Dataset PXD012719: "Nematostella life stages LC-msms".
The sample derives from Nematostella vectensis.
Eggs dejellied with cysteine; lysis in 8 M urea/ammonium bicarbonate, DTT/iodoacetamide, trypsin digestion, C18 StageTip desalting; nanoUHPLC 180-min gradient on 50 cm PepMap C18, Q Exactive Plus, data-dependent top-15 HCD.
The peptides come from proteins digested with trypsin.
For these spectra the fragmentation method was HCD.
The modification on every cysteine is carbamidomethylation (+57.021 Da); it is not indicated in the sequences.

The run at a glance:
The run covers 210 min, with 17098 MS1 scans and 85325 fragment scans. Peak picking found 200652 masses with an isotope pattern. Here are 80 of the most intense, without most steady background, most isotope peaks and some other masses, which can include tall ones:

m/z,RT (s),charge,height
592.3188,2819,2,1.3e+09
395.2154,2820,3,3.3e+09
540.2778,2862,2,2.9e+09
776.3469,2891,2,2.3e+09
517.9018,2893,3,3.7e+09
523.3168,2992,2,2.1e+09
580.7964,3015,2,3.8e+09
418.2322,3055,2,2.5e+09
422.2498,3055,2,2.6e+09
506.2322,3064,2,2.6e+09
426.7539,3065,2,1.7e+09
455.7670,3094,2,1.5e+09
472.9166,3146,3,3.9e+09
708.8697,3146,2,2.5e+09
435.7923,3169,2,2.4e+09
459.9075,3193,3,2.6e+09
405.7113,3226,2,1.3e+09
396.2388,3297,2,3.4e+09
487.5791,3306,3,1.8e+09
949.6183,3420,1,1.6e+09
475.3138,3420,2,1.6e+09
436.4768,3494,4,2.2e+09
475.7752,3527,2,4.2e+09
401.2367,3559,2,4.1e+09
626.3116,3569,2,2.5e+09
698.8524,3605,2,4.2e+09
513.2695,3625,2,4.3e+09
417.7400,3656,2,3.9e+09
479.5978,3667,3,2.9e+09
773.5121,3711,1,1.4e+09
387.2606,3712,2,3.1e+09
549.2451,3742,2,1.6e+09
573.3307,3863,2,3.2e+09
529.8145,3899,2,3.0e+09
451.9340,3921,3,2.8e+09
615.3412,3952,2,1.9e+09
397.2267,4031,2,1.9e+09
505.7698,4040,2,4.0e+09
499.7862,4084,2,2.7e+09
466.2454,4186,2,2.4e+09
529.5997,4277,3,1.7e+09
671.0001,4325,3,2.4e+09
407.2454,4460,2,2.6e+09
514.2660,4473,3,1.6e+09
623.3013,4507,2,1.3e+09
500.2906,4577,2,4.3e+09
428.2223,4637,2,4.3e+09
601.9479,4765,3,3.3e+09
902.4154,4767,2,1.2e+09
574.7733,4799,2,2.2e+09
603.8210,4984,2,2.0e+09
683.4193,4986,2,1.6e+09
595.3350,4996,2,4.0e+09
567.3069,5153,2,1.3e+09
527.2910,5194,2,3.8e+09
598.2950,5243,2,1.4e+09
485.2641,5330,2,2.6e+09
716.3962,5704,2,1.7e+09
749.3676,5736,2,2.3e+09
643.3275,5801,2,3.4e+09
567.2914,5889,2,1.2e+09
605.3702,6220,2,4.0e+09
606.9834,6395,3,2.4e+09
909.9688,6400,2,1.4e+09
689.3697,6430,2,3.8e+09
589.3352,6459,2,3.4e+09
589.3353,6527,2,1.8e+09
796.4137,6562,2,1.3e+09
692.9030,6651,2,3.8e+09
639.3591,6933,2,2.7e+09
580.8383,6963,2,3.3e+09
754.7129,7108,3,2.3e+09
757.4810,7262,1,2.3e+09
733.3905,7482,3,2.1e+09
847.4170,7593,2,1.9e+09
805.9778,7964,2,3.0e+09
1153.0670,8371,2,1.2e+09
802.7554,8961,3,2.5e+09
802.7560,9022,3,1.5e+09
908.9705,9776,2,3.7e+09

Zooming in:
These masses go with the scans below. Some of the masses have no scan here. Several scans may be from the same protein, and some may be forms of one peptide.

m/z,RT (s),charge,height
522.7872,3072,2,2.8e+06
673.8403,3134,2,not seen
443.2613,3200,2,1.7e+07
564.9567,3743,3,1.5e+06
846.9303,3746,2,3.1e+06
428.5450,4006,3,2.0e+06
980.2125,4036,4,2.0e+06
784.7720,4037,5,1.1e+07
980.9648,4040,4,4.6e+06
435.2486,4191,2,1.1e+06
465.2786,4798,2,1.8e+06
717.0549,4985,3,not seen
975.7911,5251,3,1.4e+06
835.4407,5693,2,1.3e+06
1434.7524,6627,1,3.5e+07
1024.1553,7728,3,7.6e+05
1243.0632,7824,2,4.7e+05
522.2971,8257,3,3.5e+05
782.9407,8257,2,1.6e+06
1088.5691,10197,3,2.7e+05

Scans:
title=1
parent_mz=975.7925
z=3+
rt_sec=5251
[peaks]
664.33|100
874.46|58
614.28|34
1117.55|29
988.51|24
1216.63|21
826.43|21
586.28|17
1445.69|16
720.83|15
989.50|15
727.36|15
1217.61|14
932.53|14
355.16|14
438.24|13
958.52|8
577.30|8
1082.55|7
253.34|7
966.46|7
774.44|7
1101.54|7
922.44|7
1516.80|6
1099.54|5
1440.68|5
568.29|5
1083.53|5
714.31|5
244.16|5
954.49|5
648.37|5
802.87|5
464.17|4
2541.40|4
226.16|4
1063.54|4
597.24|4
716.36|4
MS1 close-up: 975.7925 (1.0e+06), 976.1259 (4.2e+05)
Interpreted peaks: none
Best match: no reliable match

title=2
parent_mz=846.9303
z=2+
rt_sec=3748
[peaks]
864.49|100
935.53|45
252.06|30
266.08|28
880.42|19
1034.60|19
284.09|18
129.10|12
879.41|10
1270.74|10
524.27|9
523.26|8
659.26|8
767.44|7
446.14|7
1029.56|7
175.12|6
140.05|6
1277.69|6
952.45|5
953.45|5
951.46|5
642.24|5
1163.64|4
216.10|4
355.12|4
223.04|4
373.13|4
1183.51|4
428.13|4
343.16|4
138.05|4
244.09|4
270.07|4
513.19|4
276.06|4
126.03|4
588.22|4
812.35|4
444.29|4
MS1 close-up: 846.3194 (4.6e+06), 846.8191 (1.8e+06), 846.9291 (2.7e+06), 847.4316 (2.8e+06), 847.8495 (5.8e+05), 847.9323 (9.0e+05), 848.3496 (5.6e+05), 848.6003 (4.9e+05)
Interpreted peaks: 175.12 y(1) +R; 444.29 y(4) +VVA; 767.44 y(7) +PPE; 864.49 y(8) +P; 935.53 y(9) +A; 1034.60 y(10) +V; 1163.64 y(11) +E; 1277.69 y(12) +N; 659.26 b(6); 513.19 b(5)-NH3; 642.24 b(6)-NH3; 812.35 b(8)-NH3; 216.10 int(SQ); 244.09 int(EN); 343.16 int(NEV); 355.12 int(ENE-H2O); 373.13 int(ENE)
Best match: ASQENEVAPPPEVVAR [confident, 99%]

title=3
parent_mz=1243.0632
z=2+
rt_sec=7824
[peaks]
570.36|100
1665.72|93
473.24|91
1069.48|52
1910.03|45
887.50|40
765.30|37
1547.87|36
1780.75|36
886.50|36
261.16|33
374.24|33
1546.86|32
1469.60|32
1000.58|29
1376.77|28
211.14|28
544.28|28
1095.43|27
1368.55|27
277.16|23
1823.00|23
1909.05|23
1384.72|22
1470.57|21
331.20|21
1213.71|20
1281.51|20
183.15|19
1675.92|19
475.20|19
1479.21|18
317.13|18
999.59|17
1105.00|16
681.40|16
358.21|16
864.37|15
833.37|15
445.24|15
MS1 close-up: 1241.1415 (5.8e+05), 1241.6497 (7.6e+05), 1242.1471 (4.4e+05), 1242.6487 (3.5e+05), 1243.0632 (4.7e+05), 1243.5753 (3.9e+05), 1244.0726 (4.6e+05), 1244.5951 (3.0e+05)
Interpreted peaks: 331.20 y(3) +PSK; 765.30 y(6) +CCN; 864.37 y(7) +V; 1095.43 y(9) +CA; 1281.51 y(10) +W; 1368.55 y(11) +S; 1469.60 y(12) +T; 1665.72 y(14) +PV; 833.37 y(14)²⁺; 1780.75 y(15) +D; 1069.48 y(18)²⁺ +PLF; 1105.00 y(19)²⁺ +A; 277.16 b(2) +YL; 445.24 b(4) +AP; 358.21 int(PLF); 473.24 int(PLFD)
Best match: YLAPLFDPVTSWCAVCCNPSK [probable, 90%]

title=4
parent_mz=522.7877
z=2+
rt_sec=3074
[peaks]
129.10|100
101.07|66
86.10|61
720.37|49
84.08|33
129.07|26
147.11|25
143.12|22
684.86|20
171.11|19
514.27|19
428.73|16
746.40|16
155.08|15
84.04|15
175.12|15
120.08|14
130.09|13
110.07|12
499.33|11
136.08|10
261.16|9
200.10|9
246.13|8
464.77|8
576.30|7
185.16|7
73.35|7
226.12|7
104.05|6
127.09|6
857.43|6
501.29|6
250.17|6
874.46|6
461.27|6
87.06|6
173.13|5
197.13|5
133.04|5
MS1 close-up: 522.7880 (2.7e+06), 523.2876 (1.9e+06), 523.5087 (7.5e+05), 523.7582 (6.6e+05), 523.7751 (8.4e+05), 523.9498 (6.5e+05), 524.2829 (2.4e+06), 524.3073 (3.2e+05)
Interpreted peaks: 147.11 y(1) +K; 261.16 y(2) +N; 461.27 y(4) +SL; 576.30 y(5) +D; 746.40 y(7) +GI; 874.46 y(8) +Q; 171.11 b(2) +VA; 129.10 y(1)-H2O; 130.09 y(1)-NH3; 857.43 y(8)-NH3; 428.73 y(8)-H2O²⁺; 143.12 a(2); 514.27 precursor-NH3²⁺; 84.04 imm. Q-NH3; 84.08 imm. K-NH3; 86.10 imm. L/I; 87.06 imm. N; 101.07 imm. Q
Best match: VAQGIDSLNK [confident, 99%]

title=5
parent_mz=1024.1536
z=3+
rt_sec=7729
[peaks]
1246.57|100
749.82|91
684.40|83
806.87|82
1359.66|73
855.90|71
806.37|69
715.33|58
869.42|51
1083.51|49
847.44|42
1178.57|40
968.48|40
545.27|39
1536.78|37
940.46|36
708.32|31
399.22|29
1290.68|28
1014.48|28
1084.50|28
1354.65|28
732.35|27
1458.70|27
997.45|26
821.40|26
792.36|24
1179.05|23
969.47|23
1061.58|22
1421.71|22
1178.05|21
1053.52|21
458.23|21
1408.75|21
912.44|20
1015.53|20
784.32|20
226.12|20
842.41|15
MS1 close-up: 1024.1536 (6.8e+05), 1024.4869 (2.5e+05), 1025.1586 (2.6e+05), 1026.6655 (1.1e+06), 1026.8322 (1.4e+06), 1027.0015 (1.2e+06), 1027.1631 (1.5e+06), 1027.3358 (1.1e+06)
Interpreted peaks: 458.23 y(4); 545.27 y(5) +S; 708.32 y(6) +Y; 821.40 y(7) +L; 968.48 y(8) +F; 1083.51 y(9) +D; 1246.57 y(10) +Y; 1359.66 y(11) +I; 1458.70 y(12) +V; 1178.05 y(20)²⁺; 715.33 b(6); 749.82 b(13)²⁺; 806.37 b(14)²⁺ +L; 855.90 b(15)²⁺ +V; 912.44 b(16)²⁺ +I; 226.12 b(2)-H2O; 806.87 b(14)²⁺ isotope
Best match: DKIENDPHDTFADLVIYDFLYSHSSK picked at isotope +1 [probable, 90%]

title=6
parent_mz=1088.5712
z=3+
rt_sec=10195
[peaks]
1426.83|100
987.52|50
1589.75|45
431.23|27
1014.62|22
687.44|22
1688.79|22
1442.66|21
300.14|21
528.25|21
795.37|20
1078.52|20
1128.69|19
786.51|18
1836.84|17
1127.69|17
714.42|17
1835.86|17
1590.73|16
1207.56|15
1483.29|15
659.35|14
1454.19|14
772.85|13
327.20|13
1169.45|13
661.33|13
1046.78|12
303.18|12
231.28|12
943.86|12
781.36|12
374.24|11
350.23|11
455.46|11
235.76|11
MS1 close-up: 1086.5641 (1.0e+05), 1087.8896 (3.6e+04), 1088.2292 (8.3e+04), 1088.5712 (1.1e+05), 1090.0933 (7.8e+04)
Interpreted peaks: 374.24 y(4); 687.44 y(7) +TVI; 786.51 y(8) +V; 1014.62 y(10) +DL; 1127.69 y(11) +L; 1426.83 y(14) +PMA; 327.20 b(3) +VNL; 1442.66 b(13); 795.37 b(14)²⁺ +F; 1688.79 b(15) +V; 1835.86 b(16) +F; 300.14 int(PMA); 528.25 int(PMALD); 1128.69 y(11) isotope
Best match: VNLIGEHTDYNEGFVFPMALDLVTVIVGAK picked at isotope +2 [probable, 90%]

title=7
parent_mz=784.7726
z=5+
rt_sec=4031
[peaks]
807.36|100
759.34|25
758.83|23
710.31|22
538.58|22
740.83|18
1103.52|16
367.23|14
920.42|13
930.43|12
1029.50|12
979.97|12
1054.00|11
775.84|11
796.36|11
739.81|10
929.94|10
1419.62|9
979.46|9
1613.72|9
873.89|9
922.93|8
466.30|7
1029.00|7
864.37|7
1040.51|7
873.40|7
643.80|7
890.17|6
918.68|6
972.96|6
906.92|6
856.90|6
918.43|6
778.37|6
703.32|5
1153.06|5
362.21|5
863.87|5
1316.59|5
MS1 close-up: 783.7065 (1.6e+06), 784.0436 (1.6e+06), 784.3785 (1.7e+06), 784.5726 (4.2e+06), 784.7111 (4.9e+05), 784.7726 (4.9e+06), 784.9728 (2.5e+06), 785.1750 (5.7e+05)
Interpreted peaks: 1419.62 y(12); 710.31 y(12)²⁺; 758.83 y(13)²⁺ +P; 1613.72 y(14) +P; 807.36 y(14)²⁺; 538.58 y(14)³⁺; 856.90 y(15)²⁺ +V; 362.21 b(3) +TFL; 863.87 b(15)²⁺; 920.42 b(16)²⁺ +I; 1054.00 b(19)²⁺ +PVA; 1103.52 b(20)²⁺ +V; 1153.06 b(21)²⁺ +V; 367.23 int(PVAV); 466.30 int(PVAVV); 759.34 y(13)²⁺ isotope; 864.37 b(15)²⁺ isotope
Best match: TFLGSNSDYCVHHAHIPVAVVPPPPEHEESQSHKD picked at isotope +2 [possible, 60%]

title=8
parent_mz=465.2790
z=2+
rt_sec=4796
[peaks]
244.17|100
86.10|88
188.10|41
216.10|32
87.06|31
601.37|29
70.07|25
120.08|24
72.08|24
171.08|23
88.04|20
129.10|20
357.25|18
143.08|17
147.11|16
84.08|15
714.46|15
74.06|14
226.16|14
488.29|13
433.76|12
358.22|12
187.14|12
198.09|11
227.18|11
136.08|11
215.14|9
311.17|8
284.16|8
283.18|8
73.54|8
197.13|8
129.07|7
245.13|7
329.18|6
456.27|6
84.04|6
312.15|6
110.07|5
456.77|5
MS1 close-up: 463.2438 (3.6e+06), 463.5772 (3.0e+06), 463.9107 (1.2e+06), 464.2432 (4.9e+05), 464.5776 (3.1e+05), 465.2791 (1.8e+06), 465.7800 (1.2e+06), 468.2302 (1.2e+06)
Interpreted peaks: 147.11 y(1) +K; 244.17 y(2) +P; 357.25 y(3) +L; 488.29 y(4) +M; 601.37 y(5) +L; 714.46 y(6) +L; 216.10 b(2) +NT; 329.18 b(3) +L; 129.10 y(1)-H2O; 226.16 y(2)-H2O; 198.09 b(2)-H2O; 311.17 b(3)-H2O; 312.15 b(3)-NH3; 87.06 a(1); 188.10 a(2); 456.27 precursor-H2O²⁺; 456.77 precursor-NH3²⁺; 187.14 int(TL-CO); 197.13 int(TL-H2O); 215.14 int(TL); 227.18 int(LL); 245.13 int(LM); 358.22 int(LLM); 70.07 imm. P; 74.06 imm. T; 84.08 imm. K-NH3; 86.10 imm. L/I
Best match: NTLLMLPK [confident, 99%]

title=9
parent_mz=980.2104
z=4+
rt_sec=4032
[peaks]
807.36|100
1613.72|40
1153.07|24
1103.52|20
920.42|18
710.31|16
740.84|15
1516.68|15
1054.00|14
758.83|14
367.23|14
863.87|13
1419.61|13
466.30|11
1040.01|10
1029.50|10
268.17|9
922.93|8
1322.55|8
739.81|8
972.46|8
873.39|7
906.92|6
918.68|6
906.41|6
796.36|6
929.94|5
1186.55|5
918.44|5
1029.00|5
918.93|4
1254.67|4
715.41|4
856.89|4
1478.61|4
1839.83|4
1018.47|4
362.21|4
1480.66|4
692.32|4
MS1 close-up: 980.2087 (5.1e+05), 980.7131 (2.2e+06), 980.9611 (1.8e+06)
Interpreted peaks: 1322.55 y(11); 1419.61 y(12) +P; 710.31 y(12)²⁺; 1516.68 y(13) +P; 758.83 y(13)²⁺; 1613.72 y(14) +P; 807.36 y(14)²⁺; 856.89 y(15)²⁺ +V; 1040.01 y(19)²⁺; 362.21 b(3) +TFL; 863.87 b(15)²⁺; 1839.83 b(16) +I; 920.42 b(16)²⁺; 1018.47 b(18)²⁺ +PV; 1054.00 b(19)²⁺ +A; 1103.52 b(20)²⁺ +V; 1153.07 b(21)²⁺ +V; 268.17 int(PVA); 367.23 int(PVAV); 466.30 int(PVAVV)
Best match: TFLGSNSDYCVHHAHIPVAVVPPPPEHEESQSHKD [probable, 90%]

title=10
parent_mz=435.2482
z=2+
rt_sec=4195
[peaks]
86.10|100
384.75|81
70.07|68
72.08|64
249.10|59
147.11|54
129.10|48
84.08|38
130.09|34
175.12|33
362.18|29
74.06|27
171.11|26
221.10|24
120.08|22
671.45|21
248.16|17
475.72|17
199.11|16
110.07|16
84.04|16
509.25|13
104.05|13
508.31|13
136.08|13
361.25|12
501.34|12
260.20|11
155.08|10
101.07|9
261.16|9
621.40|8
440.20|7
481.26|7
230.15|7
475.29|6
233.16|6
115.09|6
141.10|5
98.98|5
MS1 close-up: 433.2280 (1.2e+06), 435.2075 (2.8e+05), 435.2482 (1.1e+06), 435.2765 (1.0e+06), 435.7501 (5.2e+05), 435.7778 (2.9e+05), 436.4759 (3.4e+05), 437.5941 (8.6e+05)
Interpreted peaks: 147.11 y(1) +K; 248.16 y(2) +T; 361.25 y(3) +L; 508.31 y(4) +F; 621.40 y(5) +L; 249.10 b(2) +(-17.03)-QH; 362.18 b(3) +L; 509.25 b(4) +F; 129.10 y(1)-H2O; 130.09 y(1)-NH3; 230.15 y(2)-H2O; 84.04 a(1); 221.10 a(2); 481.26 a(4); 233.16 int(LF-CO); 261.16 int(LF); 475.29 int(LFLT); 74.06 imm. T; 84.08 imm. K-NH3; 86.10 imm. L/I; 101.07 imm. Q; 110.07 imm. H; 120.08 imm. F
Best match: (-17.03)-QHLFLTK [confident, 99%]

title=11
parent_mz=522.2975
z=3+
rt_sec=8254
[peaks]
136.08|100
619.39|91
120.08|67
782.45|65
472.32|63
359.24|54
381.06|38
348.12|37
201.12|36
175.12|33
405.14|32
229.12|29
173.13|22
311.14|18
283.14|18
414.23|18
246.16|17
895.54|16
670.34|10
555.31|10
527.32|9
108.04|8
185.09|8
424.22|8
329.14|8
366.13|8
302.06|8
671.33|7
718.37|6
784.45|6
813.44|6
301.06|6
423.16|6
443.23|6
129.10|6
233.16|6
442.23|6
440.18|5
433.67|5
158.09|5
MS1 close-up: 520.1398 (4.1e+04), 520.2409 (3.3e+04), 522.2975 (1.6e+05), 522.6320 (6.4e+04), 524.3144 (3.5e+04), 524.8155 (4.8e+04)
Interpreted peaks: 175.12 y(1) +R; 246.16 y(2) +A; 359.24 y(3) +L; 472.32 y(4) +I; 619.39 y(5) +F; 782.45 y(6) +Y; 895.54 y(7) +L; 229.12 b(2) +VE; 670.34 b(7); 158.09 y(1)-NH3; 201.12 a(2); 185.09 int(PS); 283.14 int(YF-CO); 311.14 int(YF); 329.14 int(PSSG); 424.22 int(LYF); 442.23 int(PSSGL); 555.31 int(PSSGLL); 120.08 imm. F; 136.08 imm. Y
Best match: VEPSSGLLYFILAR [confident, 99%]

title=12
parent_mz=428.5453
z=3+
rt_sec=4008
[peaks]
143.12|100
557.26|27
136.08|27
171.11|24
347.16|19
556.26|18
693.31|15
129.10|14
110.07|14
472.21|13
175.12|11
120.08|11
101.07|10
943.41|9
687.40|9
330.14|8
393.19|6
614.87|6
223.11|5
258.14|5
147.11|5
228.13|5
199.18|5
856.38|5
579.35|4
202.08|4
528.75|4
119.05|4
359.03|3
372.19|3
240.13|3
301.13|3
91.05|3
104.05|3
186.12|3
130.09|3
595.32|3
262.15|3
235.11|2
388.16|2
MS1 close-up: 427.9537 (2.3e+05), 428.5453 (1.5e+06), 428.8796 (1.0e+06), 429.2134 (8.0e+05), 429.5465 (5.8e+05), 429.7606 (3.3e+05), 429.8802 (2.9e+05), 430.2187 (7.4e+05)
Interpreted peaks: 175.12 y(1) +R; 393.19 y(3) +SM; 556.26 y(4) +Y; 693.31 y(5) +H; 347.16 y(5)²⁺; 856.38 y(6) +Y; 943.41 y(7) +S; 472.21 y(7)²⁺; 528.75 y(8)²⁺ +L; 557.26 y(9)²⁺ +G; 171.11 b(2) +GL; 228.13 b(3) +G; 143.12 a(2); 240.13 int(GLS-H2O); 258.14 int(GLS); 301.13 int(YH); 388.16 int(SYH); 104.05 imm. M; 110.07 imm. H; 136.08 imm. Y
Best match: GLGLSYHYSMR [confident, 99%]

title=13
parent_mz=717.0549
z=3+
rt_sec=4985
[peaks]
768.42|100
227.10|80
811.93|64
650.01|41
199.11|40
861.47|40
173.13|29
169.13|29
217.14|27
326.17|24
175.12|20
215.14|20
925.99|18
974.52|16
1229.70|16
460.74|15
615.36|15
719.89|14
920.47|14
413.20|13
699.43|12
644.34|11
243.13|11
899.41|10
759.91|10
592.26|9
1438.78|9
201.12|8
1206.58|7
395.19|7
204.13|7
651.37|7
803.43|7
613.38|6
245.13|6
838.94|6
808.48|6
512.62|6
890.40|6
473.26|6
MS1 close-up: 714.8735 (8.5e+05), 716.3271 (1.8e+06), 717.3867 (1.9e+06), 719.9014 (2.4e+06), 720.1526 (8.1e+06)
Interpreted peaks: 204.13 y(2) +GK; 808.48 y(7); 1438.78 y(13); 719.89 y(13)²⁺; 768.42 y(14)²⁺ +P; 811.93 y(15)²⁺ +S; 861.47 y(16)²⁺ +V; 925.99 y(17)²⁺ +E; 974.52 y(18)²⁺ +P; 650.01 y(18)³⁺; 201.12 b(2) +SL; 759.91 y(14)-NH3²⁺; 173.13 a(2); 199.11 int(PE-CO); 215.14 int(LT); 227.10 int(PE); 326.17 int(PEV); 413.20 int(PEVS)
Best match: SLPEVSPPSAFLDRPLTHGK picked at isotope +1 [probable, 90%]

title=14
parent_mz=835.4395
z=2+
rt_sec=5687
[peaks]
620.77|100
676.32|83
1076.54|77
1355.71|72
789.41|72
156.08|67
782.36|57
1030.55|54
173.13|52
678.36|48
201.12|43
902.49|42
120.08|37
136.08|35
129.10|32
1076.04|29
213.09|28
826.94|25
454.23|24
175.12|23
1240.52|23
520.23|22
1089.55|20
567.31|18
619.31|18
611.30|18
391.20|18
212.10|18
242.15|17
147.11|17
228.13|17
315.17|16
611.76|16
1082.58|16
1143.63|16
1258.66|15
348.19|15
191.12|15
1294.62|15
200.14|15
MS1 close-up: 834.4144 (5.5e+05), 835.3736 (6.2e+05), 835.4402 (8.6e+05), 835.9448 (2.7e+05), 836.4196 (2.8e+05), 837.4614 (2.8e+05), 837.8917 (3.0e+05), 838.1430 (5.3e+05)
Interpreted peaks: 175.12 y(1) +R; 391.20 y(3) +SE; 520.23 y(4) +E; 619.31 y(5) +V; 676.32 y(6) +G; 789.41 y(7) +I; 902.49 y(8) +I; 1030.55 y(9) +Q; 1143.63 y(10) +I; 1258.66 y(11) +D; 1355.71 y(12) +P; 678.36 y(12)²⁺; 201.12 b(2) +SL; 315.17 b(3) +N; 173.13 a(2); 200.14 int(LN-CO); 212.10 int(NP); 213.09 int(PD); 228.13 int(LN); 242.15 int(IQ); 454.23 int(PDIQ); 567.31 int(PDIQI)
Best match: SLNPDIQIIGVESER [confident, 99%]

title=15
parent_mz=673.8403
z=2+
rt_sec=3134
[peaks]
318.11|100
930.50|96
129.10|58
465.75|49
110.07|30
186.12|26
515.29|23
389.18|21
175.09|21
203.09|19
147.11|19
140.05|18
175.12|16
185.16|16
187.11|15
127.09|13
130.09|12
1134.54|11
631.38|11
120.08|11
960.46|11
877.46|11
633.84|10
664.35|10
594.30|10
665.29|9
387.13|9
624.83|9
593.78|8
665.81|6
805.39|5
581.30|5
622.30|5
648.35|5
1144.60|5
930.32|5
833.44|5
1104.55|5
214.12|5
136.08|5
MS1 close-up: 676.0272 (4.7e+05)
Interpreted peaks: 175.12 y(1) +R; 631.38 y(6); 833.44 y(8) +SD; 930.50 y(9) +P; 465.75 y(9)²⁺; 515.29 y(10)²⁺ +V; 1144.60 y(11) +D; 203.09 b(2) +AM; 318.11 b(3) +D; 175.09 a(2)
Best match: AMDVPSDKLSGAR [confident, 99%]

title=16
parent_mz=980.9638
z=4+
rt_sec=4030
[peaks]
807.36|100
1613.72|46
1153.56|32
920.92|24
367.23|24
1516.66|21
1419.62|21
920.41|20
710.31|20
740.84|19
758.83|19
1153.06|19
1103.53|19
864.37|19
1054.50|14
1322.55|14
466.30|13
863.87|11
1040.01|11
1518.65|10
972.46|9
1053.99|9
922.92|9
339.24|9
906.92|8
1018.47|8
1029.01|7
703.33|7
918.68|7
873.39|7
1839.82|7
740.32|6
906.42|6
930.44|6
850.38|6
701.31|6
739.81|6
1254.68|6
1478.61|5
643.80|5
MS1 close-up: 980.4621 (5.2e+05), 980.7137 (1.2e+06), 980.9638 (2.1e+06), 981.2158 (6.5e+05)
Interpreted peaks: 701.31 y(6); 1322.55 y(11); 1419.62 y(12) +P; 710.31 y(12)²⁺; 1516.66 y(13) +P; 758.83 y(13)²⁺; 1613.72 y(14) +P; 807.36 y(14)²⁺; 1040.01 y(19)²⁺; 1518.65 b(13); 863.87 b(15)²⁺ +AH; 1839.82 b(16) +I; 920.41 b(16)²⁺; 1018.47 b(18)²⁺ +PV; 1053.99 b(19)²⁺ +A; 1103.53 b(20)²⁺ +V; 1153.06 b(21)²⁺ +V; 367.23 int(PVAV); 466.30 int(PVAVV); 864.37 b(15)²⁺ isotope; 920.92 b(16)²⁺ isotope; 1054.50 b(19)²⁺ isotope; 1153.56 b(21)²⁺ isotope
Best match: TFLGSNSDYCVHHAHIPVAVVPPPPEHEESQSHKD picked at isotope +3 [probable, 90%]

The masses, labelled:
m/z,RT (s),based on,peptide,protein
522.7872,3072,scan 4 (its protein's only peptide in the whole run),VAQGIDSLNK,Vesicle transport v-SNARE N-terminal domain-containing protein (A7S502) (rests on one peptide)
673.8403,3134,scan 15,AMDVPSDKLSGAR,Peptidase M16 C-terminal domain-containing protein (A7SQB7)
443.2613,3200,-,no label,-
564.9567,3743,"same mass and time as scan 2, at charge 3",ASQENEVAPPPEVVAR,Peptidase M16 C-terminal domain-containing protein (A7SQB7)
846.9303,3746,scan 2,ASQENEVAPPPEVVAR,Peptidase M16 C-terminal domain-containing protein (A7SQB7)
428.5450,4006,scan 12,GLGLSYHYSMR,Peptidase M16 C-terminal domain-containing protein (A7SQB7)
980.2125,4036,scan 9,TFLGSNSDYCVHHAHIPVAVVPPPPEHEESQSHKD,UspA domain-containing protein (A7SDN9)
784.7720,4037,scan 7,TFLGSNSDYCVHHAHIPVAVVPPPPEHEESQSHKD picked at isotope +2 (uncertain),"UspA domain-containing protein (A7SDN9), if the peptide is right"
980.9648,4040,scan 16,TFLGSNSDYCVHHAHIPVAVVPPPPEHEESQSHKD picked at isotope +3,UspA domain-containing protein (A7SDN9)
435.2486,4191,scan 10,(-17.03)-QHLFLTK,Peptidase M16 C-terminal domain-containing protein (A7SQB7)
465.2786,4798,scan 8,NTLLMLPK,L-serine deaminase (A7RKN0)
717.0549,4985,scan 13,SLPEVSPPSAFLDRPLTHGK picked at isotope +1,Peptidase M16 C-terminal domain-containing protein (A7SQB7)
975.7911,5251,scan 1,no label,-
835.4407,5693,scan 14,SLNPDIQIIGVESER,L-serine deaminase (A7RKN0)
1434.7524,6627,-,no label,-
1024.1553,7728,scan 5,DKIENDPHDTFADLVIYDFLYSHSSK picked at isotope +1,Peptidase M16 C-terminal domain-containing protein (A7SQB7)
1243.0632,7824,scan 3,YLAPLFDPVTSWCAVCCNPSK,Peptidase M16 C-terminal domain-containing protein (A7SQB7)
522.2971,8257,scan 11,VEPSSGLLYFILAR,Peptidase M16 C-terminal domain-containing protein (A7SQB7)
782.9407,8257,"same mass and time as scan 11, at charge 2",VEPSSGLLYFILAR,Peptidase M16 C-terminal domain-containing protein (A7SQB7)
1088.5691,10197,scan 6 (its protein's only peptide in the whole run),VNLIGEHTDYNEGFVFPMALDLVTVIVGAK picked at isotope +2,Galactokinase (A7SNG6) (rests on one peptide)

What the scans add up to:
- Scans 2, 3, 5, 10, 11, 12, 13 and 15: 8 peptides of Peptidase M16 C-terminal domain-containing protein (NEMVEDRAFT_v1g246739, A7SQB7). These scans cover residues 376-388, 423-448, 529-544, 744-750, 813-832, 882-906 and 996-1016 of its 1084 residues.
- Scans 8 and 14: 2 peptides of L-serine deaminase (NEMVEDRAFT_v1g84834, A7RKN0). These scans cover residues 62-69 and 196-210 of its 408 residues.